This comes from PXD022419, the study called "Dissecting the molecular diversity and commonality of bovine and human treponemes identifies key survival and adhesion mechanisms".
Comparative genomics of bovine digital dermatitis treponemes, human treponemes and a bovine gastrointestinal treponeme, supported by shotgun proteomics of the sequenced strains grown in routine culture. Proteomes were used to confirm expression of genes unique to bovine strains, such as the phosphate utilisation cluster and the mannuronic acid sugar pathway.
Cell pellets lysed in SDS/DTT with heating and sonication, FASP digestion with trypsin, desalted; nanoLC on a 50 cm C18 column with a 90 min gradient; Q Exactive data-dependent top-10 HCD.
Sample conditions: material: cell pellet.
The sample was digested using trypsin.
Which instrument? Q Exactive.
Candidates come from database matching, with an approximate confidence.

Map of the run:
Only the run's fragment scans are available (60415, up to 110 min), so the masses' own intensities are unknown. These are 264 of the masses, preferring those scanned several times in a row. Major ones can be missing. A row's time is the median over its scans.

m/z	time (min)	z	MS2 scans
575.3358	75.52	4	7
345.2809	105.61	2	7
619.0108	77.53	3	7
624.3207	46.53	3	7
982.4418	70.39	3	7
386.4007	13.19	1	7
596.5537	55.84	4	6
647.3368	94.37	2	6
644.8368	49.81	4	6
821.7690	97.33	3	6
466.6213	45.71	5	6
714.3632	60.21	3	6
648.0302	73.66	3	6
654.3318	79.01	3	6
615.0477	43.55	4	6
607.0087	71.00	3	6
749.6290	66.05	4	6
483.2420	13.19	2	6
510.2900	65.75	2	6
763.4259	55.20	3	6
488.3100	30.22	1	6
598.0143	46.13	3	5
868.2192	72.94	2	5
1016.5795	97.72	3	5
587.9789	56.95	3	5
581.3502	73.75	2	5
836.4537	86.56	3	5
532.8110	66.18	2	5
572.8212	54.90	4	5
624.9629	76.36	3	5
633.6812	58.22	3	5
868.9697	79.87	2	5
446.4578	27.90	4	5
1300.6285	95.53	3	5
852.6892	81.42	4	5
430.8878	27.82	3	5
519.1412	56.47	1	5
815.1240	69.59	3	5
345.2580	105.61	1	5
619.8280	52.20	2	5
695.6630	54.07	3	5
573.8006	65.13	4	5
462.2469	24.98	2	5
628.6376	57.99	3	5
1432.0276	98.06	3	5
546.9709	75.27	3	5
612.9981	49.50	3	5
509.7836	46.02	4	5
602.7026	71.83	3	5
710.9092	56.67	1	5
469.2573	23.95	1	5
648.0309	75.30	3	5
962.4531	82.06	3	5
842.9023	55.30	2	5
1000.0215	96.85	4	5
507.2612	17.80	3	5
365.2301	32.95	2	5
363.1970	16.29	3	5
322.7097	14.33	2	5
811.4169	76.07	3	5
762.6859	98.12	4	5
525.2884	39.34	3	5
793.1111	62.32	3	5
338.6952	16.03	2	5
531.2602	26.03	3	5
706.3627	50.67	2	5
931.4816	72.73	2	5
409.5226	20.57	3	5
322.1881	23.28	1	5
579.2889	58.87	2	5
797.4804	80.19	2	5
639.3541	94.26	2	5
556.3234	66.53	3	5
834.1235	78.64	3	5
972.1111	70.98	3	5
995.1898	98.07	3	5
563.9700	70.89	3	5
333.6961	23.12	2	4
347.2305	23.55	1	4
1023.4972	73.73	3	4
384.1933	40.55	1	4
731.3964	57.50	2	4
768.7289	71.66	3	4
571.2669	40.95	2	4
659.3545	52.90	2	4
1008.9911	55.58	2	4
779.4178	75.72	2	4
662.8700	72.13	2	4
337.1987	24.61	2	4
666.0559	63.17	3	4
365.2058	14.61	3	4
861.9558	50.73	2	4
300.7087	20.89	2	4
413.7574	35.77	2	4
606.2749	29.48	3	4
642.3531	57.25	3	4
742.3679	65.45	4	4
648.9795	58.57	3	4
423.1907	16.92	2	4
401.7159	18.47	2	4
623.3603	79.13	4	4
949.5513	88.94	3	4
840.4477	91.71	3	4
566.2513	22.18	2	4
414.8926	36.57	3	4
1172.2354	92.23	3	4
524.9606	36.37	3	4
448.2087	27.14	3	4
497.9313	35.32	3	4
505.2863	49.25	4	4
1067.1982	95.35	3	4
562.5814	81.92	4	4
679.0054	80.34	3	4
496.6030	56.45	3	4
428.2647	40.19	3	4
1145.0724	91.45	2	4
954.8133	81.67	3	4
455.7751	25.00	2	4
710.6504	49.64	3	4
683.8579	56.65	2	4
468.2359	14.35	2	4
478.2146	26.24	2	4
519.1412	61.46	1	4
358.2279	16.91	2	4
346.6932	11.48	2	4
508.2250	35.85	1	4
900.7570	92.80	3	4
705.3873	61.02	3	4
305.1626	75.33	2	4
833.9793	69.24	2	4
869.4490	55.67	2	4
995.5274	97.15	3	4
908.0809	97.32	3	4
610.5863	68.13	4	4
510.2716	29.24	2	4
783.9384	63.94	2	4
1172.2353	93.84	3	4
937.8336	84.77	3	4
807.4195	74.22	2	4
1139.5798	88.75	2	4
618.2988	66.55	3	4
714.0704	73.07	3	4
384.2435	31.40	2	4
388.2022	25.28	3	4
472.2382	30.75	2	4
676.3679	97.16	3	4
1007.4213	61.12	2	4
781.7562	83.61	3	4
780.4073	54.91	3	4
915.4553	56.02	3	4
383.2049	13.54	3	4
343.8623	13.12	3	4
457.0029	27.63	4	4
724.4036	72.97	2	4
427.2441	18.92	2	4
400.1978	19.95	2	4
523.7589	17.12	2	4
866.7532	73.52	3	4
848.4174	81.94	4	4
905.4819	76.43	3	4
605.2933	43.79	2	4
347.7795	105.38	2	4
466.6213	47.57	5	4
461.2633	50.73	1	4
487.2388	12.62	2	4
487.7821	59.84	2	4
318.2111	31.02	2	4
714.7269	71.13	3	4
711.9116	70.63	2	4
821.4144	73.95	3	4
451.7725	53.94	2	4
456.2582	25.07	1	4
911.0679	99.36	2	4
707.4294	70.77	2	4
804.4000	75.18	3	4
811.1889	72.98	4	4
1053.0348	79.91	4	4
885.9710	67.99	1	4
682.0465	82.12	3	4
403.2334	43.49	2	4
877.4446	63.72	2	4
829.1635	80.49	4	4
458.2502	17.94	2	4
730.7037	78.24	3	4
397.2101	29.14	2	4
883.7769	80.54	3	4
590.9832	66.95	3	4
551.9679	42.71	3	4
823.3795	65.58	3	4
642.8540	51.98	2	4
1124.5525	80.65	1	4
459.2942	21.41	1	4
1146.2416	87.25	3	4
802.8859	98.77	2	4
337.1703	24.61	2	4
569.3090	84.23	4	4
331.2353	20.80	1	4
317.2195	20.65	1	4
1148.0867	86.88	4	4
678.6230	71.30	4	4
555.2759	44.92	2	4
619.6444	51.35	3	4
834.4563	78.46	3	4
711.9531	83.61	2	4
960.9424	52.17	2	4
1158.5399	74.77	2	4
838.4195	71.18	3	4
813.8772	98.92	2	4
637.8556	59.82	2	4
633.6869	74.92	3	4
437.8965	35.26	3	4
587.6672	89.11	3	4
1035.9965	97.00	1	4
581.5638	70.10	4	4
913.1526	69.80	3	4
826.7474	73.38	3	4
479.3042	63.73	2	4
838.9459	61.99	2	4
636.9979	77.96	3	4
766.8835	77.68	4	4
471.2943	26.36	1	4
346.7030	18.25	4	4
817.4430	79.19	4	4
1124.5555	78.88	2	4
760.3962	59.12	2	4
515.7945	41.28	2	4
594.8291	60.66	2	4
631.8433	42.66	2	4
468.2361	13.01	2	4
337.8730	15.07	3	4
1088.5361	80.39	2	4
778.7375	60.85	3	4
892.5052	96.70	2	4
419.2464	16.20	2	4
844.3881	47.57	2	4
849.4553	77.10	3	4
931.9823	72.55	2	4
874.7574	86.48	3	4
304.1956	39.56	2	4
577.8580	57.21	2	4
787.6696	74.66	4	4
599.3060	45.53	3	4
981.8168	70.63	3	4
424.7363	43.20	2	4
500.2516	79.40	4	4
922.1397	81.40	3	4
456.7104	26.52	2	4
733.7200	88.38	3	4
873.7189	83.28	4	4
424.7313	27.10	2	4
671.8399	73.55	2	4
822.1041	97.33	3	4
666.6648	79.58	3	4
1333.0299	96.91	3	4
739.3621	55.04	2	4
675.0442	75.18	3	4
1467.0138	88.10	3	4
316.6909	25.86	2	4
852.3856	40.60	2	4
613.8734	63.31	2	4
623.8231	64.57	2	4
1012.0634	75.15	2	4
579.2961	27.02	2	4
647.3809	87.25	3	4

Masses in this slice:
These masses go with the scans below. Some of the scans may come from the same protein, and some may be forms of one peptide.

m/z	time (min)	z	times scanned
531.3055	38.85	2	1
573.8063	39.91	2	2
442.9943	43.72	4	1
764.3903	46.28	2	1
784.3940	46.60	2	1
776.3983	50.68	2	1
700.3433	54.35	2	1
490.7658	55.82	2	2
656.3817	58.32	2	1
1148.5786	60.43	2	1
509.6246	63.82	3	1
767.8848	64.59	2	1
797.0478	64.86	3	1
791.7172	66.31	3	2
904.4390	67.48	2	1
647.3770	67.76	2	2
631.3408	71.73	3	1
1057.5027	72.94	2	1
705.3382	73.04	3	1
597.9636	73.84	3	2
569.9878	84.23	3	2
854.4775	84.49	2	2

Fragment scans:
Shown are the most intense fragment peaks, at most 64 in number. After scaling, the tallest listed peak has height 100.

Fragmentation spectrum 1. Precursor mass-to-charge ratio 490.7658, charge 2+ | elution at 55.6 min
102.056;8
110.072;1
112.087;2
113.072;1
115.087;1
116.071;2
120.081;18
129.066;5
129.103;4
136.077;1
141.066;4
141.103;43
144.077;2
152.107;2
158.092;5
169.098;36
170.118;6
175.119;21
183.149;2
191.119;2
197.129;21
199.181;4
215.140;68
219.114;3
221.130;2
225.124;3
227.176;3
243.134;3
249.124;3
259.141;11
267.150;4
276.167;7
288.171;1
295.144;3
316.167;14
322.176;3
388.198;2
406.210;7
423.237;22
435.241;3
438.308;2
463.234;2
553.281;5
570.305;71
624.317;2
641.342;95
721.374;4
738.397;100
Ion assignments: {"a1": 102.056, "Imm-R-NH3": 112.087, "Imm-F": 120.081, "internal PA-CO": 141.103, "y1-NH3": 158.092, "internal PA": 169.098, "y1": 175.119, "internal AF-CO": 191.119, "a2": 215.140, "internal AF": 219.114, "internal FT-CO": 221.130, "b2-H2O": 225.124, "b2": 243.134, "internal FT": 249.124, "y2-NH3": 259.141, "internal FF-CO": 267.150, "y2": 276.167, "internal FF": 295.144, "internal PAF": 316.167, "b3-H2O": 322.176, "y3-NH3": 406.210, "y3": 423.237, "internal PAFF": 463.234, "y4-NH3": 553.281, "y4": 570.305, "y5-NH3": 624.317, "y5": 641.342, "y6-NH3": 721.374, "y6": 738.397}
Possible sequences:
#1 ELPAFFTR	confident
Protein: Pseudouridine-5'-phosphate glycosidase (yeiN, A0A0B7GQT0, Treponema phagedenis)

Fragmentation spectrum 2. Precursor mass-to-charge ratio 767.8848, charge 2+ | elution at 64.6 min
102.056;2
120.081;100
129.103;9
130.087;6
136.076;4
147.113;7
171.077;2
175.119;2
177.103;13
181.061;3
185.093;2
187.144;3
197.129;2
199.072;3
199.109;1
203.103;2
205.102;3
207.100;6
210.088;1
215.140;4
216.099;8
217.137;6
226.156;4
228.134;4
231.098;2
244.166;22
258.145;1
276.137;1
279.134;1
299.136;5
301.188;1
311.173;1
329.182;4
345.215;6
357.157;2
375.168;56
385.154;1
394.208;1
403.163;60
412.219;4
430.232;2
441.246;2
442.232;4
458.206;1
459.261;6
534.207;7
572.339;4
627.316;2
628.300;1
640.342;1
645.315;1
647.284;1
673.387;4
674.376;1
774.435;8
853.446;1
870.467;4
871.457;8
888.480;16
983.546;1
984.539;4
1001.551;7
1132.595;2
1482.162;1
Ion assignments: {"Imm-F": 120.081, "y1-H2O": 129.103, "y1-NH3": 130.087, "y1": 147.113, "a2": 171.077, "b2-H2O": 181.061, "internal TT-H2O": 185.093, "internal TL-CO": 187.144, "internal TL-H2O": 197.129, "b2": 199.072, "internal TP": 199.109, "internal TT": 203.103, "internal TL": 215.140, "internal NT": 216.099, "y2-H2O": 226.156, "internal LN": 228.134, "y2": 244.166, "internal LNT-H2O": 311.173, "internal LNT": 329.182, "y3": 345.215, "a4": 375.168, "b4-H2O": 385.154, "b4": 403.163, "internal LNTT": 430.232, "y4-H2O": 441.246, "y4-NH3": 442.232, "y4": 459.261, "b5": 534.207, "y5": 572.339, "y11++": 640.342, "b6": 647.284, "y6": 673.387, "y7": 774.435, "y8-H2O": 870.467, "y8-NH3": 871.457, "y8": 888.480, "y9-H2O": 983.546, "y9-NH3": 984.539, "y9": 1001.551, "y10": 1132.595}
Possible sequences:
#1 (-17.03)-QSGFMLNTTLNTPK	confident
Protein: Pseudouridine-5'-phosphate glycosidase (yeiN, A0A0B7GQT0, Treponema phagedenis)

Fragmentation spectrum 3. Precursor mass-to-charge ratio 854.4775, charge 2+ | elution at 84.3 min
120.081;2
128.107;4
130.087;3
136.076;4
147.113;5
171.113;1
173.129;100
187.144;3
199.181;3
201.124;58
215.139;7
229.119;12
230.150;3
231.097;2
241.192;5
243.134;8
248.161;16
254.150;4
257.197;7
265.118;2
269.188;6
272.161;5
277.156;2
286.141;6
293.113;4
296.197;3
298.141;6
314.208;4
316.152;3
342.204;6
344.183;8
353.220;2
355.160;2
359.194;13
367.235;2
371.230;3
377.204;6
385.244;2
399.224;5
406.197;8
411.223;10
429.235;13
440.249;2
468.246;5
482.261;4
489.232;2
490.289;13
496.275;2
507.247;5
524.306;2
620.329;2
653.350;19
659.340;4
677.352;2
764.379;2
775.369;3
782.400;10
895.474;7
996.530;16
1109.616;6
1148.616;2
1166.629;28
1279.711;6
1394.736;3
Ion assignments: {"y1-NH3": 130.087, "Imm-Y": 136.076, "y1": 147.113, "internal LG": 171.113, "a2": 173.129, "internal LT-CO": 187.144, "b2": 201.124, "internal LT": 215.139, "internal LD": 229.119, "y2-H2O": 230.150, "internal ET": 231.097, "internal LE": 243.134, "y2": 248.161, "internal GLT-H2O": 254.150, "internal EY-CO": 265.118, "internal GLT": 272.161, "internal YL": 277.156, "internal DLG": 286.141, "internal EY": 293.113, "b3-H2O": 296.197, "b3": 314.208, "internal ILD": 342.204, "internal TLE": 344.183, "y3-H2O": 359.194, "y3": 377.204, "internal LGLT": 385.244, "internal LDLG": 399.224, "internal LEY": 406.197, "b4-H2O": 411.223, "b4": 429.235, "y4": 490.289, "internal TLEY": 507.247, "b5-H2O": 524.306, "y5": 653.350, "y6-H2O": 764.379, "y6": 782.400, "y7": 895.474, "y8": 996.530, "y9": 1109.616, "y10-H2O": 1148.616, "y10": 1166.629, "y11": 1279.711, "y12": 1394.736}
Possible sequences:
#1 SILDLGLTLEYLETK	confident
Protein: Pseudouridine-5'-phosphate glycosidase (yeiN, A0A0B7GQT0, Treponema phagedenis)

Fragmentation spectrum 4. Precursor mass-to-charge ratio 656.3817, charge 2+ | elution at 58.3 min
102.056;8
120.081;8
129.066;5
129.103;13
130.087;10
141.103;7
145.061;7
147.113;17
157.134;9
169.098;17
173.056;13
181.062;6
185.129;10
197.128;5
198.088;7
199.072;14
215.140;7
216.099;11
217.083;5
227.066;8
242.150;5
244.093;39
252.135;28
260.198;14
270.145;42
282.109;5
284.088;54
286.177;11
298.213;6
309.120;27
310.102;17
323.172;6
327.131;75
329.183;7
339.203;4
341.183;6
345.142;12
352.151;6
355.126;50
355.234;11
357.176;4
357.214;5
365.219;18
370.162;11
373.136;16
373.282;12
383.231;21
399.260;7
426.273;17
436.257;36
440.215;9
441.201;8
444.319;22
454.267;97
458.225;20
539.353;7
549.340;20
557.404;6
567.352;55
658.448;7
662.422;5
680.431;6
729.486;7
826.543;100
Ion assignments: {"a1": 102.056, "y1-H2O": 129.103, "y1-NH3": 130.087, "y1": 147.113, "a2": 217.083, "b2-H2O": 227.066, "internal GAI": 242.150, "internal N(+0.98)GA": 244.093, "internal PAT-H2O": 252.135, "y2": 260.198, "internal PAT": 270.145, "b3-H2O": 284.088, "internal ATI": 286.177, "internal IAI": 298.213, "internal GAIP": 339.203, "a4": 345.142, "b4-H2O": 355.126, "internal N(+0.98)GAI": 357.176, "internal ATIA": 357.214, "b4": 373.136, "y3": 373.282, "internal IPAT": 383.231, "internal TIAI": 399.260, "y4": 444.319, "internal PATIA": 454.267, "y5": 557.404, "internal PATIAI": 567.352, "y6": 658.448, "y7": 729.486, "y8": 826.543}
Possible sequences:
#1 EN(+0.98)GAIPATIAIIK	fairly confident
Protein: Pseudouridine-5'-phosphate glycosidase (yeiN, A0A0B7GQT0, Treponema phagedenis)

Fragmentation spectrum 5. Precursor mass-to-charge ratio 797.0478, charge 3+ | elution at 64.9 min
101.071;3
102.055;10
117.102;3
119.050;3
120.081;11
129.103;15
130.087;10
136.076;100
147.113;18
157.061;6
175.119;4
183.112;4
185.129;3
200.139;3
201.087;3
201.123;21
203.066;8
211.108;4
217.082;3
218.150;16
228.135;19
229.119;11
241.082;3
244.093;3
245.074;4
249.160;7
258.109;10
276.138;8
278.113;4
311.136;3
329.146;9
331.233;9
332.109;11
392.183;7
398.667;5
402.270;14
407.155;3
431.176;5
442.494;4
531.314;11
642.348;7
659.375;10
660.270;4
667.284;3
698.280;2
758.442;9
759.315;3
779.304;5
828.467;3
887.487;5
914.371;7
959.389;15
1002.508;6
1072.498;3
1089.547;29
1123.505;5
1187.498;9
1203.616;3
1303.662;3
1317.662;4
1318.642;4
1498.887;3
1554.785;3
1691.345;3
Ion assignments: {"Imm-Q": 101.071, "Imm-E": 102.055, "y1-H2O": 129.103, "y1-NH3": 130.087, "Imm-Y": 136.076, "y1": 147.113, "internal AL": 185.129, "y2-H2O": 200.139, "internal EA": 201.087, "y2-NH3": 201.123, "internal SD": 203.066, "y2": 218.150, "internal VQ": 228.135, "internal LD": 229.119, "internal NE": 244.093, "internal QE": 258.109, "b2": 276.138, "internal NY": 278.113, "internal QEA-H2O": 311.136, "internal QEA": 329.146, "y3": 331.233, "internal SDE": 332.109, "internal YLD": 392.183, "b6++": 398.667, "y4": 402.270, "internal YNE": 407.155, "internal DISD": 431.176, "y5": 531.314, "y6-NH3": 642.348, "y6": 659.375, "b5": 667.284, "y7": 758.442, "b6-NH3": 779.304, "y8": 887.487, "b7": 959.389, "y9": 1002.508, "y10-NH3": 1072.498, "y10": 1089.547, "b9-CH4SO": 1123.505, "b9": 1187.498, "y12": 1317.662}
Possible sequences:
#1 M(+15.99)KNYNEYLDISDEVQEALAK	confident
Protein: Pseudouridine-5'-phosphate glycosidase (yeiN, A0A0B7GQT0, Treponema phagedenis)

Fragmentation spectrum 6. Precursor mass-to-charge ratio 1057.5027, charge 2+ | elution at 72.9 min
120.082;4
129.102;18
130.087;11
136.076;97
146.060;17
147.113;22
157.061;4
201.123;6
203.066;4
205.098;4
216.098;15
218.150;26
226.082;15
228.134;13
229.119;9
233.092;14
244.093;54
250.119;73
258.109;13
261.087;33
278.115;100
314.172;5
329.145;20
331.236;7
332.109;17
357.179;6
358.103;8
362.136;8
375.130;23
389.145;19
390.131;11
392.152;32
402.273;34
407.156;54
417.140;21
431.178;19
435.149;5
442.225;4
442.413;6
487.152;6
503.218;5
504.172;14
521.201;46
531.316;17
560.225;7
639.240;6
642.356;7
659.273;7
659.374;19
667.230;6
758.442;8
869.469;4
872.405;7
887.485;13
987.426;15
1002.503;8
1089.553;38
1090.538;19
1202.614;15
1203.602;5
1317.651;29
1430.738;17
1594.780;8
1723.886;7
Compared with scan 5, the neutral mass is about 275.13 Da lighter. The peaks in common include that scan's y4, y5, y6, y7, y8, y9, y10 and y12. Shifted by that mass: that scan's b5 to 392.152 (b3 here).
Ion assignments: {"y1-H2O": 129.102, "y1-NH3": 130.087, "Imm-Y": 136.076, "y1": 147.113, "y2-NH3": 201.123, "internal SD": 203.066, "internal NE-CO": 216.098, "y2": 218.150, "internal NE-H2O": 226.082, "internal VQ": 228.134, "internal LD": 229.119, "internal NE": 244.093, "a2": 250.119, "internal QE": 258.109, "b2-NH3": 261.087, "b2": 278.115, "internal EAL": 314.172, "internal QEA": 329.145, "y3": 331.236, "internal SDE": 332.109, "internal EVQ": 357.179, "b3-NH3": 375.130, "internal YNE-H2O": 389.145, "b3": 392.152, "y4": 402.273, "internal YNE": 407.156, "internal DISD": 431.178, "b4-NH3": 504.172, "b4": 521.201, "y5": 531.316, "y6-NH3": 642.356, "y6": 659.374, "b5-NH3": 667.230, "y7": 758.442, "y8-H2O": 869.469, "y8": 887.485, "y9": 1002.503, "y10": 1089.553, "y11": 1202.614, "y12": 1317.651, "y13": 1430.738}
Possible sequences:
#1 NYNEYLDISDEVQEALAK	confident
Protein: Pseudouridine-5'-phosphate glycosidase (yeiN, A0A0B7GQT0, Treponema phagedenis)

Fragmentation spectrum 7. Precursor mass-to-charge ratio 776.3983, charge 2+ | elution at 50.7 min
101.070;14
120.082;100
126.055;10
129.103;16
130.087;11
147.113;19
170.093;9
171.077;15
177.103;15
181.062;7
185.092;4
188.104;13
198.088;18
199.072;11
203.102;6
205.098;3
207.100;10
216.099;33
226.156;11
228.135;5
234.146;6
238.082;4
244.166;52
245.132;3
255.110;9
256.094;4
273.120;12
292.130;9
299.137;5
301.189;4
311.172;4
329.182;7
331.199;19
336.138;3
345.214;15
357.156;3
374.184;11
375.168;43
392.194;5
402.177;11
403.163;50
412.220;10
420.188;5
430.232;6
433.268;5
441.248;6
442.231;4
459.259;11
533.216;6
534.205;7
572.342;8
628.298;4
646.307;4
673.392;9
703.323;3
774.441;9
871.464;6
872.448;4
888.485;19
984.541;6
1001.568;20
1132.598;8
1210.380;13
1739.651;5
Compared with scan 2, this peptide measures about 17.03 Da heavier. The peaks in common include that scan's y3, y4, y5, y6, y7, y8, y9 and y10. Shifted by that mass: scan 2's b2 to 216.099, b4 to 420.188.
Ion assignments: {"a1": 101.070, "Imm-F": 120.082, "y1-H2O": 129.103, "y1-NH3": 130.087, "y1": 147.113, "internal GF-CO": 177.103, "internal TT-H2O": 185.092, "a2": 188.104, "b2-H2O": 198.088, "b2-NH3": 199.072, "internal TT": 203.102, "internal GF": 205.098, "b2": 216.099, "y2-H2O": 226.156, "internal LN": 228.135, "y2": 244.166, "internal ML": 245.132, "b3-H2O": 255.110, "b3-NH3": 256.094, "b3": 273.120, "internal SGF": 292.130, "internal LNT-H2O": 311.172, "internal LNT": 329.182, "internal GFM": 336.138, "y3": 345.214, "a4": 392.194, "b4-H2O": 402.177, "b4-NH3": 403.163, "b4": 420.188, "internal LNTT": 430.232, "y4-H2O": 441.248, "y4-NH3": 442.231, "y4": 459.259, "b5-H2O": 533.216, "b5-NH3": 534.205, "y5": 572.342, "b6-H2O": 646.307, "y6": 673.392, "y7": 774.441, "y8-NH3": 871.464, "y8": 888.485, "y9-NH3": 984.541, "y9": 1001.568, "y10": 1132.598}
Possible sequences:
#1 QSGFMLNTTLNTPK	confident
Protein: Pseudouridine-5'-phosphate glycosidase (yeiN, A0A0B7GQT0, Treponema phagedenis)

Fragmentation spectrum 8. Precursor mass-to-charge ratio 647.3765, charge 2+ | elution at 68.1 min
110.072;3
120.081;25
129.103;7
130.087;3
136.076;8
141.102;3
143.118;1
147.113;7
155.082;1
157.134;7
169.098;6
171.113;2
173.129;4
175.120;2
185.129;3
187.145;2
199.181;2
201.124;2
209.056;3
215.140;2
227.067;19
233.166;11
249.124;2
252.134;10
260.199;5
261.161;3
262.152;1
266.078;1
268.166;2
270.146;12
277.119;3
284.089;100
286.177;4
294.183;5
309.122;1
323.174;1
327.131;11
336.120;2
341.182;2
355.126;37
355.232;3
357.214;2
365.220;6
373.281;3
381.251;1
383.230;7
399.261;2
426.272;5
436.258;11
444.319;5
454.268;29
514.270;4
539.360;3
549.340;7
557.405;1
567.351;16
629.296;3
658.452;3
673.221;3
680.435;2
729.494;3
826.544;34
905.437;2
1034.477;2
Against scan 4, this peptide measures about 18.01 Da lighter. Shared peaks include scan 4's y1, y2, y3, y4, y5, y6, y7 and y8. Shifted by that mass: that scan's b4 to 355.126.
Ion assignments: {"y1-H2O": 129.103, "y1-NH3": 130.087, "internal PA-CO": 141.102, "y1": 147.113, "internal AI-CO": 157.134, "internal PA": 169.098, "internal AI": 185.129, "internal TI-CO": 187.145, "b2-H2O": 209.056, "internal TI": 215.140, "b2": 227.067, "internal PAT-H2O": 252.134, "y2": 260.199, "b3-H2O": 266.078, "internal ATI-H2O": 268.166, "internal PAT": 270.146, "b3": 284.089, "internal ATI": 286.177, "a4": 327.131, "b4": 355.126, "internal ATIA": 357.214, "y3": 373.281, "internal IPAT": 383.230, "internal TIAI": 399.261, "y4": 444.319, "internal PATIA": 454.268, "y5": 557.405, "internal PATIAI": 567.351, "y6": 658.452, "y7": 729.494, "y8": 826.544}
Possible sequences:
#1 EN(-17.03)GAIPATIAIIK	leaning
Protein: Pseudouridine-5'-phosphate glycosidase (yeiN, A0A0B7GQT0, Treponema phagedenis), if the peptide is right

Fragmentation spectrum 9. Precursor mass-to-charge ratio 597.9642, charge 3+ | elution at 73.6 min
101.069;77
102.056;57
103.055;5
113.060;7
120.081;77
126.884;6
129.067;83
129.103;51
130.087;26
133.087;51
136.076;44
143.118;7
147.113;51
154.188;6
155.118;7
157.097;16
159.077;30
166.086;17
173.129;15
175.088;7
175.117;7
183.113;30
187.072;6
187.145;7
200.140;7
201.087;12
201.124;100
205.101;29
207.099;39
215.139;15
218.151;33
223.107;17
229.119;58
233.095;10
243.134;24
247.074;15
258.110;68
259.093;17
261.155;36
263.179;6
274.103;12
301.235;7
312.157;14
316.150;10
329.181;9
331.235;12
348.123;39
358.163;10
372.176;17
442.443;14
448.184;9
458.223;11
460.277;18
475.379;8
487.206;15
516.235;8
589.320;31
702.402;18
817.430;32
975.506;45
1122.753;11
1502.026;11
Ion assignments: {"a2": 101.069, "Imm-E": 102.056, "b2": 129.067, "y1-H2O": 129.103, "y1-NH3": 130.087, "y1": 147.113, "y2-H2O": 200.140, "y2-NH3": 201.124, "y2": 218.151, "b3": 258.110, "internal SAD": 274.103, "internal DIS": 316.150, "y3": 331.235, "internal TMD": 348.123, "internal DLE": 358.163, "internal LEE": 372.176, "b5": 458.223, "y4": 460.277, "internal DLEE": 487.206, "y5": 589.320, "y6": 702.402, "y7": 817.430, "y9": 975.506}
Possible sequences:
#1 GAEVTMDISADLEELAK	confident
Protein: Pseudouridine-5'-phosphate glycosidase (yeiN, A0A0B7GQT0, Treponema phagedenis)

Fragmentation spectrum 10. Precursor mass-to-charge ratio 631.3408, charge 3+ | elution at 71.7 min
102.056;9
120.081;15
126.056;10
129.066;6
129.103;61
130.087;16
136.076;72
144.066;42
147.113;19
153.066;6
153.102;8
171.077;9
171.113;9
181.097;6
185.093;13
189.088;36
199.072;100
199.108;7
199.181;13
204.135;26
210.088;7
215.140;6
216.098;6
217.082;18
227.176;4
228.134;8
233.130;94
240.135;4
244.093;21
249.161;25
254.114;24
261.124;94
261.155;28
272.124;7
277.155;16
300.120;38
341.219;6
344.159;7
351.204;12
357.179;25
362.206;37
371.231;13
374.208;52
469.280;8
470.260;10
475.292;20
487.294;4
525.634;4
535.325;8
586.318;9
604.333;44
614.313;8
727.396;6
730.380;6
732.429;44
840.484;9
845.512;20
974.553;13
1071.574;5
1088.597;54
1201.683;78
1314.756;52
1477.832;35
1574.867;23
Ion assignments: {"Imm-E": 102.056, "y1-H2O": 129.103, "y1-NH3": 130.087, "Imm-Y": 136.076, "y1": 147.113, "internal TP-CO": 171.113, "internal TP-H2O": 181.097, "a2": 189.088, "b2-H2O": 199.072, "internal TP": 199.108, "internal LL-CO": 199.181, "y2": 204.135, "internal IT": 215.140, "internal TGG": 216.098, "b2": 217.082, "internal LL": 227.176, "internal LN": 228.134, "internal PY-CO": 233.130, "internal NE": 244.093, "internal YL-CO": 249.161, "internal PY": 261.124, "y3": 261.155, "internal YL": 277.155, "b3-H2O": 300.120, "internal LLN": 341.219, "internal LNE": 357.179, "y4": 362.206, "internal EIK": 371.231, "internal PYL": 374.208, "internal LLNE": 470.260, "y5": 475.292, "internal PYLL": 487.294, "y14+++": 525.634, "y6-H2O": 586.318, "y6": 604.333, "internal PYLLNE": 730.380, "y7": 732.429, "y8": 845.512, "y9": 974.553, "y10-NH3": 1071.574, "y10": 1088.597, "y11": 1201.683, "y12": 1314.756, "y13": 1477.832}
Possible sequences:
#1 DTTPYLLNEIKEITGGK	confident
Protein: Pseudouridine-5'-phosphate glycosidase (yeiN, A0A0B7GQT0, Treponema phagedenis)

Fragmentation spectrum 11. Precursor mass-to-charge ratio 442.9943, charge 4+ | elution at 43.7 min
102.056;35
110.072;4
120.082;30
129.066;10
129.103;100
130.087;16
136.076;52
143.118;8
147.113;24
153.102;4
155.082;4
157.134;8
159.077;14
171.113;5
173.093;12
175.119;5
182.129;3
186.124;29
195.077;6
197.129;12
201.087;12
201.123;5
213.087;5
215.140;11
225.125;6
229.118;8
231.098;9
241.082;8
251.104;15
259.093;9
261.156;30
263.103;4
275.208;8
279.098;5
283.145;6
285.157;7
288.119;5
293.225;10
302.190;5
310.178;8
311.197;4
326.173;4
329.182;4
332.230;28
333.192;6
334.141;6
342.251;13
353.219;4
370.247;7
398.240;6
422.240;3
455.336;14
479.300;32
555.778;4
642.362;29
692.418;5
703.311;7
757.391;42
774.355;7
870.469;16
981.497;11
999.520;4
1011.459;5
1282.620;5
Ion assignments: {"Imm-E": 102.056, "Imm-F": 120.082, "y1-H2O": 129.103, "y1-NH3": 130.087, "Imm-Y": 136.076, "y1": 147.113, "y2": 275.208, "internal SAE": 288.119, "internal AGIS": 329.182, "y3": 332.230, "internal FGK": 333.192, "a4": 342.251, "b4-NH3": 353.219, "b4": 370.247, "y4": 479.300, "y5": 642.362, "y6": 757.391, "y7": 870.469, "y8-H2O": 981.497, "y8": 999.520}
Possible sequences:
#1 LKAGISAEEIDYFGKK	confident
Protein: Pseudouridine-5'-phosphate glycosidase (yeiN, A0A0B7GQT0, Treponema phagedenis)

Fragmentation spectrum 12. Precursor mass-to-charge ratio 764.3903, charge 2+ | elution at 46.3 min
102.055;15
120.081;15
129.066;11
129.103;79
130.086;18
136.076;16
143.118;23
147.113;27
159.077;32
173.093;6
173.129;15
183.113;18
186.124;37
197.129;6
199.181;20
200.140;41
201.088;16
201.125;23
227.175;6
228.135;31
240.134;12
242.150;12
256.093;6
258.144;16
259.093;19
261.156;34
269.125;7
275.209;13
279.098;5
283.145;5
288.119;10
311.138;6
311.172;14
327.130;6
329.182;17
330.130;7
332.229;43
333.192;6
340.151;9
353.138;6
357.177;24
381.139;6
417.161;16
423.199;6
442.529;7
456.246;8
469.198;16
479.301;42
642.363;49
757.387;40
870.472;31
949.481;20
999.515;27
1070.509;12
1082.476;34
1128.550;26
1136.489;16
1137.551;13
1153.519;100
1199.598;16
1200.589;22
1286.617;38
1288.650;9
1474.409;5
Relative to scan 11, this peptide measures about 241.18 Da lighter. The peaks in common include that scan's y1, y2, y3, y4, y5, y6, y7 and y8. Shifted by that mass: that scan's b4 to 129.066 (b2 here).
Ion assignments: {"Imm-E": 102.055, "Imm-F": 120.081, "b2": 129.066, "y1-H2O": 129.103, "y1-NH3": 130.086, "Imm-Y": 136.076, "y1": 147.113, "internal GIS-H2O": 240.134, "b3": 242.150, "internal GIS": 258.144, "y2": 275.209, "internal SAE": 288.119, "b4-H2O": 311.172, "b4": 329.182, "internal AEE": 330.130, "y3": 332.229, "internal FGK": 333.192, "internal SAEE": 417.161, "y4": 479.301, "y5": 642.363, "y6": 757.387, "y7": 870.472, "y8": 999.515, "y9": 1128.550, "y10": 1199.598, "y11": 1286.617}
Possible sequences:
#1 AGISAEEIDYFGKK	confident
Protein: Pseudouridine-5'-phosphate glycosidase (yeiN, A0A0B7GQT0, Treponema phagedenis)

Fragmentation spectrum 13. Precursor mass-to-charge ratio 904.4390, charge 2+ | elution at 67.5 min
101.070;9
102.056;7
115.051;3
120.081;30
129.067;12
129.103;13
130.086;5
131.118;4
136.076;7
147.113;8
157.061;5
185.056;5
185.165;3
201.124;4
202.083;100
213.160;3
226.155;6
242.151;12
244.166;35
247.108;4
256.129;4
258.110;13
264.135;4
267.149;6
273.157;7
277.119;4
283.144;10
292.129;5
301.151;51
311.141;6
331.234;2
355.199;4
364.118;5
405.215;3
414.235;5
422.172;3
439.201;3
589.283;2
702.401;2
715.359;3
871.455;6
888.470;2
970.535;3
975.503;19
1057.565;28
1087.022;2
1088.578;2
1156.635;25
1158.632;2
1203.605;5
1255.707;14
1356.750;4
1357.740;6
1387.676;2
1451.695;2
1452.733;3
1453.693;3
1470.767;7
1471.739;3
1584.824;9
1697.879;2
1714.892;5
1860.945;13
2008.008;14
Against scan 9, this peptide measures about 15.99 Da heavier. The peaks in common include that scan's b2, b3, y1, y3, y6 and y9.
Ion assignments: {"a2": 101.070, "Imm-E": 102.056, "b2": 129.067, "y1-H2O": 129.103, "y1-NH3": 130.086, "y1": 147.113, "y2-NH3": 201.124, "b3": 258.110, "y3": 331.234, "y6": 702.401, "y8": 888.470, "y9": 975.503, "y10": 1088.578, "y11": 1203.605, "y13": 1451.695}
Possible sequences:
#1 GAEVTM(+15.99)DISADLEELAK	confident
Protein: Pseudouridine-5'-phosphate glycosidase (yeiN, A0A0B7GQT0, Treponema phagedenis)
Probable second peptide in the scan: SNVLQYFFENNTVVSVRPSGTEPK/3 at m/z 904.80, with b2 202.083, y2 244.166, b3 301.151, b4 414.235, y7 715.359, y9 970.535, y10 1057.565, y11 1156.635, y12 1255.707, y13 1356.750, y17 1860.945, y18 2008.008

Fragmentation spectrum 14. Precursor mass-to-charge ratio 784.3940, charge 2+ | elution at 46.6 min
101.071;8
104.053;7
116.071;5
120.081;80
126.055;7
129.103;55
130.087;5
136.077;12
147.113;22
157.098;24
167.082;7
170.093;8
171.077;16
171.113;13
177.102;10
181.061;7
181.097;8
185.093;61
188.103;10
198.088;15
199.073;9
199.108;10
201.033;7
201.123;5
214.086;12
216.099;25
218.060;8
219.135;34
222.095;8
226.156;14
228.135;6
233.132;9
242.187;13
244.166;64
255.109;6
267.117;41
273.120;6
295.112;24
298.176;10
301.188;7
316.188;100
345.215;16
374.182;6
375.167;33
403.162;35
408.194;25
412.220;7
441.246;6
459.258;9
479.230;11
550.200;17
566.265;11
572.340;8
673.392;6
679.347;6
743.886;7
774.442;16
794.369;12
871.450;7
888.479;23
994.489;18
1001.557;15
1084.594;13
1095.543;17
Against scan 7, the neutral mass is about 15.99 Da heavier. The peaks in common include scan 7's y2, y3, y4, y5, y6, y7, y8 and y9.
Ion assignments: {"a1": 101.071, "Imm-M": 104.053, "Imm-F": 120.081, "y1-H2O": 129.103, "y1-NH3": 130.087, "y1": 147.113, "a2": 188.103, "b2-H2O": 198.088, "b2-NH3": 199.073, "b2": 216.099, "y2-H2O": 226.156, "y2": 244.166, "b3-H2O": 255.109, "b3": 273.120, "internal TTL-H2O": 298.176, "internal TTL": 316.188, "y3": 345.215, "b4-NH3": 403.162, "y4-H2O": 441.246, "y4": 459.258, "b5-NH3": 550.200, "y5": 572.340, "y6": 673.392, "y7": 774.442, "y8-NH3": 871.450, "y8": 888.479, "y9": 1001.557}
Possible sequences:
#1 QSGFM(+15.99)LNTTLNTPK	confident
Protein: Pseudouridine-5'-phosphate glycosidase (yeiN, A0A0B7GQT0, Treponema phagedenis)
Probable second peptide in the scan: GC(+57.02)SGLTSIDLSAC(+57.02)TK/2 at m/z 785.37, with b2 218.060, y3 408.194, y4 479.230, y5 566.265, y6 679.347, y7 794.369, y9 994.489, y10 1095.543

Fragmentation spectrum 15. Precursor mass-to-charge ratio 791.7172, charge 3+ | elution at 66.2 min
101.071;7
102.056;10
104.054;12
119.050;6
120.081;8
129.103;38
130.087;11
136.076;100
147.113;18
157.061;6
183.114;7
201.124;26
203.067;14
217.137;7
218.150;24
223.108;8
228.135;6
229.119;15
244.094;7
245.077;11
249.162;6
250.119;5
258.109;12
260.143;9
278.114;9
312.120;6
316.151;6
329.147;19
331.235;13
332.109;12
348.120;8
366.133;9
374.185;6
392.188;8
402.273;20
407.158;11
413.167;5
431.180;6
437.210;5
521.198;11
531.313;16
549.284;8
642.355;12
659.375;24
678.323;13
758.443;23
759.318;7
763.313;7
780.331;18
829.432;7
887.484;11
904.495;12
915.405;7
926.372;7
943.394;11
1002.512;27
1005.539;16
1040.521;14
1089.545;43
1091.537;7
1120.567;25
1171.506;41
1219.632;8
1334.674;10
Relative to scan 5, this peptide measures about 15.99 Da lighter. Recurring here: scan 5's y3, y4, y5, y6, y7, y8, y9 and y10. Moved by the same mass: that scan's b2 to 260.143, b7 to 943.394, b9 to 1171.506.
Ion assignments: {"Imm-Q": 101.071, "Imm-E": 102.056, "Imm-M": 104.054, "y1-H2O": 129.103, "y1-NH3": 130.087, "Imm-Y": 136.076, "y1": 147.113, "y2-NH3": 201.124, "internal SD": 203.067, "y2": 218.150, "internal VQ": 228.135, "internal LD": 229.119, "internal NE": 244.094, "internal DE": 245.077, "internal NY-CO": 250.119, "internal QE": 258.109, "b2": 260.143, "internal NY": 278.114, "internal DIS": 316.151, "internal QEA": 329.147, "y3": 331.235, "internal SDE": 332.109, "b3": 374.185, "y4": 402.273, "internal YNE": 407.158, "internal DISD": 431.180, "internal NYNE": 521.198, "y5": 531.313, "y6": 659.375, "y7": 758.443, "b6-NH3": 763.313, "b6": 780.331, "y8": 887.484, "a7": 915.405, "b7-NH3": 926.372, "b7": 943.394, "y9": 1002.512, "y10": 1089.545, "b9": 1171.506}
Possible sequences:
#1 MKNYNEYLDISDEVQEALAK	confident
Protein: Pseudouridine-5'-phosphate glycosidase (yeiN, A0A0B7GQT0, Treponema phagedenis)

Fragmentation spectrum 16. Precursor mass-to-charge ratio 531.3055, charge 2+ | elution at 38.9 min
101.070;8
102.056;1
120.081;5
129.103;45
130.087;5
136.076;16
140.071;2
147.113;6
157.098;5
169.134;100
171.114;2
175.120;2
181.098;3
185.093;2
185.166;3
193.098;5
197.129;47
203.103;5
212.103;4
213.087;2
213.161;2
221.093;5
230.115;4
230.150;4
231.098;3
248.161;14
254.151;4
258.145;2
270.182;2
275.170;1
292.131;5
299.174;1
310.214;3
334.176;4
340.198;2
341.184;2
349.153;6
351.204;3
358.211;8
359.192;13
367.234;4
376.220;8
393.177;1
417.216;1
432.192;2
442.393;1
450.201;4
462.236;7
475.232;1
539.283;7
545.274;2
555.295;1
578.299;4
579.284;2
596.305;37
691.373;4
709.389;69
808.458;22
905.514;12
Ion assignments: {"Imm-Q": 101.070, "a2": 129.103, "y1-NH3": 130.087, "Imm-Y": 136.076, "y1": 147.113, "b2": 157.098, "internal VP-CO": 169.134, "internal IG": 171.114, "internal VI-CO": 185.166, "internal GY-CO": 193.098, "internal VP": 197.129, "internal QT-H2O": 212.103, "internal VI": 213.161, "internal GY": 221.093, "internal QT": 230.115, "y2-H2O": 230.150, "y2": 248.161, "b3": 254.151, "internal VIG": 270.182, "internal YQ": 292.131, "internal PVI": 310.214, "internal IGY": 334.176, "internal GYQ": 349.153, "y3-H2O": 358.211, "y3-NH3": 359.192, "internal PVIG": 367.234, "y3": 376.220, "internal YQT": 393.177, "internal GYQT": 450.201, "internal IGYQ": 462.236, "y4": 539.283, "y5-H2O": 578.299, "y5-NH3": 579.284, "y5": 596.305, "y6-H2O": 691.373, "y6": 709.389, "y7": 808.458, "y8": 905.514}
Possible sequences:
#1 GVPVIGYQTK	confident
Protein: Pseudouridine-5'-phosphate glycosidase (yeiN, A0A0B7GQT0, Treponema phagedenis)

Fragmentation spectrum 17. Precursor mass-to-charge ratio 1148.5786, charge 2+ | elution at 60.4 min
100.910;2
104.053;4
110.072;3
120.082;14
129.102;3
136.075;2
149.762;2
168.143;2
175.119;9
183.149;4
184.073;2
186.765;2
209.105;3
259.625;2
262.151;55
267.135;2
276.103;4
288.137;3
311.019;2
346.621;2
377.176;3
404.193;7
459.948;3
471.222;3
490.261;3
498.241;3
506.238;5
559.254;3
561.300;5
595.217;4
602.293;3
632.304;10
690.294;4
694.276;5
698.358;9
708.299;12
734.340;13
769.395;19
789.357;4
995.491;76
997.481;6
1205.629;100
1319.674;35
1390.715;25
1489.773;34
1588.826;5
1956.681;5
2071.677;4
Ion assignments: {"Imm-M": 104.053, "Imm-H": 110.072, "Imm-F": 120.082, "y1": 175.119, "internal AH": 209.105, "y2": 262.151, "internal SGM": 276.103, "internal GMV": 288.137, "y3": 377.176, "y4": 490.261, "internal PEAHA": 506.238, "b6-H2O": 559.254, "y5": 561.300, "b7-H2O": 690.294, "y6": 698.358, "b7": 708.299, "y7": 769.395, "b8-H2O": 789.357, "y9": 995.491, "y11": 1205.629, "y12": 1319.674, "y13": 1390.715, "y14": 1489.773, "y15": 1588.826}
Possible sequences:
#1 LDFGSGMVVANPIPEAHAIDSR	confident
Protein: Pseudouridine-5'-phosphate glycosidase (yeiN, A0A0B7GQT0, Treponema phagedenis)

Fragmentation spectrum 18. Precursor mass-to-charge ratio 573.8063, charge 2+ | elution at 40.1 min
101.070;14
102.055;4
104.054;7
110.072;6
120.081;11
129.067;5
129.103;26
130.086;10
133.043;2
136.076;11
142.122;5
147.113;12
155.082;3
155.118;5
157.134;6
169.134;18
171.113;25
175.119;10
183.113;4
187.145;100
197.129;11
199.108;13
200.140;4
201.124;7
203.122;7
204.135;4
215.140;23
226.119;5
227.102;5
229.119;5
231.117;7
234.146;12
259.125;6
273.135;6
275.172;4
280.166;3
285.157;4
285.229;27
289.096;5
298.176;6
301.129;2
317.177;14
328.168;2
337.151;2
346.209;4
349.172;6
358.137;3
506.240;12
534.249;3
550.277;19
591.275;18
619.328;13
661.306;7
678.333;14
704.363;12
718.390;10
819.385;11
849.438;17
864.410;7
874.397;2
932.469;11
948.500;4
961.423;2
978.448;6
Ion assignments: {"Imm-M": 104.054, "y1-H2O": 129.103, "y1-NH3": 130.086, "Imm-C(cam)": 133.043, "y1": 147.113, "a2": 171.113, "b2": 199.108, "y2-H2O": 200.140, "y2-NH3": 201.124, "y3": 275.172, "b3-H2O": 280.166, "internal C(+57.02)AG": 289.096, "b3": 298.176, "internal PVM": 328.168, "y4": 346.209, "y5": 506.240, "y6": 619.328, "y7": 718.390, "y8": 849.438, "y9": 948.500}
Possible sequences:
#1 TPVMVIC(+57.02)AGAK	confident
Protein: Pseudouridine-5'-phosphate glycosidase (yeiN, A0A0B7GQT0, Treponema phagedenis)
Probable second peptide in the scan: AVNWQGGGGFR/2 at m/z 574.79, with y1 175.119, b3 285.157, y6 550.277, y7 678.333, y8 864.410

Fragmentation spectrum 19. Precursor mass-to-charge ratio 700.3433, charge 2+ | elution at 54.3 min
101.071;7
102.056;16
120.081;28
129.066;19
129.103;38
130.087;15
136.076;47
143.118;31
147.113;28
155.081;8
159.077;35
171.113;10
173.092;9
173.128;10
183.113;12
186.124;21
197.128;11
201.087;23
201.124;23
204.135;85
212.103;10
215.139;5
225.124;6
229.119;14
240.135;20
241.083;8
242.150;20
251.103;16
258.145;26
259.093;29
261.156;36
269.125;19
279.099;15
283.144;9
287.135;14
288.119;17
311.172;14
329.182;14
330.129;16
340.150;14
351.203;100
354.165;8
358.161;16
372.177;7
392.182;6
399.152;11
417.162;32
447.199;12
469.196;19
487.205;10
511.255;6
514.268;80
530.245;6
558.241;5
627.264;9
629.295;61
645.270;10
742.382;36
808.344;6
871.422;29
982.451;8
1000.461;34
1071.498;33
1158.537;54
Against scan 12, the neutral mass is about 128.09 Da lighter. Recurring here: scan 12's b2, b3, b4 and y1. Moved by the same mass: scan 12's y3 to 204.135 (y2 here), y4 to 351.203 (y3 here), y5 to 514.268 (y4 here), y6 to 629.295 (y5 here), y7 to 742.382 (y6 here).
Ion assignments: {"a2": 101.071, "Imm-E": 102.056, "Imm-F": 120.081, "b2": 129.066, "y1-H2O": 129.103, "y1-NH3": 130.087, "Imm-Y": 136.076, "internal GI-CO": 143.118, "y1": 147.113, "internal SA": 159.077, "internal GI": 171.113, "internal AE-CO": 173.092, "internal IS-CO": 173.128, "internal IS-H2O": 183.113, "y2-H2O": 186.124, "internal AE": 201.087, "internal IS": 201.124, "y2": 204.135, "internal ID": 229.119, "internal GIS-H2O": 240.135, "internal EE-H2O": 241.083, "b3": 242.150, "internal DY-CO": 251.103, "internal GIS": 258.145, "internal EE": 259.093, "internal DY": 279.099, "internal SAE": 288.119, "b4-H2O": 311.172, "b4": 329.182, "internal AEE": 330.129, "internal EID-H2O": 340.150, "y3": 351.203, "internal EEI-H2O": 354.165, "internal EID": 358.161, "internal EEI": 372.177, "internal IDY": 392.182, "internal SAEE": 417.162, "internal EEID": 487.205, "b6-H2O": 511.255, "y4": 514.268, "y5": 629.295, "y6": 742.382, "y7": 871.422, "y8-H2O": 982.451, "y8": 1000.461, "y9": 1071.498, "y10": 1158.537}
Possible sequences:
#1 AGISAEEIDYFGK	confident
Protein: Pseudouridine-5'-phosphate glycosidase (yeiN, A0A0B7GQT0, Treponema phagedenis)

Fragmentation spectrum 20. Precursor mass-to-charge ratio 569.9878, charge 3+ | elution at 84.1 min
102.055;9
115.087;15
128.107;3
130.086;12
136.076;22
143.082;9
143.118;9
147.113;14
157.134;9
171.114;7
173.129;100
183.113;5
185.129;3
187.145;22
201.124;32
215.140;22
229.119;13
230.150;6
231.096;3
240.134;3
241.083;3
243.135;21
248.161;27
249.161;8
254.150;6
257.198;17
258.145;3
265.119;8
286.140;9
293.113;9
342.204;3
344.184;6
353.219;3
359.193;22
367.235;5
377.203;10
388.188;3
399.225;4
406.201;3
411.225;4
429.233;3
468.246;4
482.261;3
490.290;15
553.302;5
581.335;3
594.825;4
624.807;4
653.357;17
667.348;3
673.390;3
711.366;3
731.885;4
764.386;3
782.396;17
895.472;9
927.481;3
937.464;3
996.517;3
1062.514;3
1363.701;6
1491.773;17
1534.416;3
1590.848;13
Same neutral mass as scan 3, at another charge and at about the same time. The peaks in common include scan 3's y1, y2, y3, y4, y5, y6, y7 and y8.
Ion assignments: {"Imm-E": 102.055, "y1-NH3": 130.086, "Imm-Y": 136.076, "internal LG-CO": 143.118, "y1": 147.113, "internal LG": 171.114, "a2": 173.129, "b2-H2O": 183.113, "internal LT-CO": 187.145, "b2": 201.124, "internal LT": 215.140, "internal LD": 229.119, "y2-H2O": 230.150, "internal ET": 231.096, "internal LE": 243.135, "y2": 248.161, "internal EY-CO": 265.119, "internal DLG": 286.140, "internal EY": 293.113, "internal ILD": 342.204, "internal TLE": 344.184, "y3-H2O": 359.193, "y3": 377.203, "internal LEY-H2O": 388.188, "internal LDLG": 399.225, "internal LEY": 406.201, "b4-H2O": 411.225, "b4": 429.233, "y4": 490.290, "b6-H2O": 581.335, "y5": 653.357, "y6-H2O": 764.386, "y6": 782.396, "y7": 895.472, "y8": 996.517}
Possible sequences:
#1 SILDLGLTLEYLETK	confident
Protein: Pseudouridine-5'-phosphate glycosidase (yeiN, A0A0B7GQT0, Treponema phagedenis)

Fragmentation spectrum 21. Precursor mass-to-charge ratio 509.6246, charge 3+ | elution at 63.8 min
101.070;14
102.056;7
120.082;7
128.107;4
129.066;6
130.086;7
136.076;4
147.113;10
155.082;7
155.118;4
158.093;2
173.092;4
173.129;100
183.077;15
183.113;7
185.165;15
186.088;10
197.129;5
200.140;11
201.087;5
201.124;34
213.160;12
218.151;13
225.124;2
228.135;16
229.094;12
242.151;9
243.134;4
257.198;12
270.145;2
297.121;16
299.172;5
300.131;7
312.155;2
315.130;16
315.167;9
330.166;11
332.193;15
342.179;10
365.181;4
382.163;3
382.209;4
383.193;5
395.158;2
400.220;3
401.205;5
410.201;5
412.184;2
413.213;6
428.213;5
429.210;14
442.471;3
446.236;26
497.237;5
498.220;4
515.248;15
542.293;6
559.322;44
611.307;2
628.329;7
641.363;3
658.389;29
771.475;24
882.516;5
Ion assignments: {"Imm-Q": 101.070, "Imm-E": 102.056, "y1-NH3": 130.086, "y1": 147.113, "internal AN-CO": 158.093, "internal EA-CO": 173.092, "a2": 173.129, "internal EA-H2O": 183.077, "b2-H2O": 183.113, "internal LV-CO": 185.165, "internal AN": 186.088, "y2-H2O": 200.140, "internal EA": 201.087, "b2": 201.124, "internal LV": 213.160, "y2": 218.151, "internal LE-H2O": 225.124, "internal NI": 228.135, "internal NN": 229.094, "internal IQ": 242.151, "internal LE": 243.134, "internal EAN-H2O": 297.121, "internal ANI": 299.172, "internal NNA": 300.131, "b3-H2O": 312.155, "internal EAN": 315.130, "y3-NH3": 315.167, "b3": 330.166, "y3": 332.193, "internal LNN": 342.179, "b4-H2O": 383.193, "b4": 401.205, "internal LNNA": 413.213, "internal LEAN": 428.213, "y4-NH3": 429.210, "y4": 446.236, "b5-H2O": 497.237, "b5-NH3": 498.220, "b5": 515.248, "y5-NH3": 542.293, "y5": 559.322, "b6-NH3": 611.307, "b6": 628.329, "y6-NH3": 641.363, "y6": 658.389, "y7": 771.475}
Possible sequences:
#1 SLEANIQLVLNNAK	confident
Protein: Pseudouridine-5'-phosphate glycosidase (yeiN, A0A0B7GQT0, Treponema phagedenis)

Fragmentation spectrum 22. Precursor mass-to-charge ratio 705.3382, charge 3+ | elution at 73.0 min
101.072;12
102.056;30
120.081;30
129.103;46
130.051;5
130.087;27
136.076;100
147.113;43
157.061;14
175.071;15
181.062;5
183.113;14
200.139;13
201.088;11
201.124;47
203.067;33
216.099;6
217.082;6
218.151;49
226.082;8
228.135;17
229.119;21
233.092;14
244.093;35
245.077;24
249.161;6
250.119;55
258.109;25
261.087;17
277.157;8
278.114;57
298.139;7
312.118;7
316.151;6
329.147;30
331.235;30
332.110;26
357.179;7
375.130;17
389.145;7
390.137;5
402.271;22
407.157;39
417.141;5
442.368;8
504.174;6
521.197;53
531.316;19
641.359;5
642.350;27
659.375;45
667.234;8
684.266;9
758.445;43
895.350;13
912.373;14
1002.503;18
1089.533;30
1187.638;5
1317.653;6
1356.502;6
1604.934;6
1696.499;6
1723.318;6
The same neutral mass as scan 6, in a different charge state and at about the same time. The peaks in common include that scan's y3, y4, y5, y6, y7, y9, y10 and y12.
Ion assignments: {"Imm-Q": 101.072, "Imm-E": 102.056, "y1-H2O": 129.103, "y1-NH3": 130.087, "Imm-Y": 136.076, "y1": 147.113, "internal SD-CO": 175.071, "y2-H2O": 200.139, "internal EA": 201.088, "y2-NH3": 201.124, "internal SD": 203.067, "internal NE-CO": 216.099, "internal DE-CO": 217.082, "y2": 218.151, "internal NE-H2O": 226.082, "internal VQ": 228.135, "internal LD": 229.119, "internal NE": 244.093, "internal DE": 245.077, "internal YL-CO": 249.161, "a2": 250.119, "internal QE": 258.109, "b2-NH3": 261.087, "internal YL": 277.157, "b2": 278.114, "internal DIS-H2O": 298.139, "internal DIS": 316.151, "internal QEA": 329.147, "y3": 331.235, "internal SDE": 332.110, "internal EVQ": 357.179, "b3-NH3": 375.130, "internal YNE-H2O": 389.145, "y4": 402.271, "internal YNE": 407.157, "b4-NH3": 504.174, "b4": 521.197, "y5": 531.316, "y6-H2O": 641.359, "y6-NH3": 642.350, "y6": 659.375, "b5-NH3": 667.234, "b5": 684.266, "y7": 758.445, "b7-NH3": 895.350, "b7": 912.373, "y9": 1002.503, "y10": 1089.533, "y12": 1317.653}
Possible sequences:
#1 NYNEYLDISDEVQEALAK	confident
Protein: Pseudouridine-5'-phosphate glycosidase (yeiN, A0A0B7GQT0, Treponema phagedenis)

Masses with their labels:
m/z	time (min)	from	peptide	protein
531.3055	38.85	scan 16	GVPVIGYQTK	yeiN
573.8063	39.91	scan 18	TPVMVIC(+57.02)AGAK	yeiN
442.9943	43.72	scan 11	LKAGISAEEIDYFGKK	yeiN
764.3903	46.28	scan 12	AGISAEEIDYFGKK	yeiN
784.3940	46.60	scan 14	QSGFM(+15.99)LNTTLNTPK	yeiN
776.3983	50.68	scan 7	QSGFMLNTTLNTPK	yeiN
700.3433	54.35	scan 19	AGISAEEIDYFGK	yeiN
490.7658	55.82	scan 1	ELPAFFTR	yeiN
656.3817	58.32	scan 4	EN(+0.98)GAIPATIAIIK	yeiN
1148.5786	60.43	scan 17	LDFGSGMVVANPIPEAHAIDSR	yeiN
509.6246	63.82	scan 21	SLEANIQLVLNNAK	yeiN
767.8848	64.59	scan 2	(-17.03)-QSGFMLNTTLNTPK	yeiN
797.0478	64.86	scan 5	M(+15.99)KNYNEYLDISDEVQEALAK	yeiN
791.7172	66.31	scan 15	MKNYNEYLDISDEVQEALAK	yeiN
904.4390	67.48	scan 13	GAEVTM(+15.99)DISADLEELAK	yeiN
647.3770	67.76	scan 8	EN(-17.03)GAIPATIAIIK (uncertain)	yeiN, if the peptide is right
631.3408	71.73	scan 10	DTTPYLLNEIKEITGGK	yeiN
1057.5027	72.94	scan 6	NYNEYLDISDEVQEALAK	yeiN
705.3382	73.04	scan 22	NYNEYLDISDEVQEALAK	yeiN
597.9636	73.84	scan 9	GAEVTMDISADLEELAK	yeiN
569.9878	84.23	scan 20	SILDLGLTLEYLETK	yeiN
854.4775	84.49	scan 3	SILDLGLTLEYLETK	yeiN

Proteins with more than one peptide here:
- Scans 1, 2, 3, 4, 5, 6, 7, 9, 10, 11, 12, 13, 14, 15, 16, 17, 18, 19, 20, 21 and 22: 15 peptides of Pseudouridine-5'-phosphate glycosidase (yeiN, A0A0B7GQT0, Treponema phagedenis). These scans cover residues 1-20, 54-66, 69-84, 136-210, 222-243 and 265-295 of its 307 residues. Scan 8 may belong here too.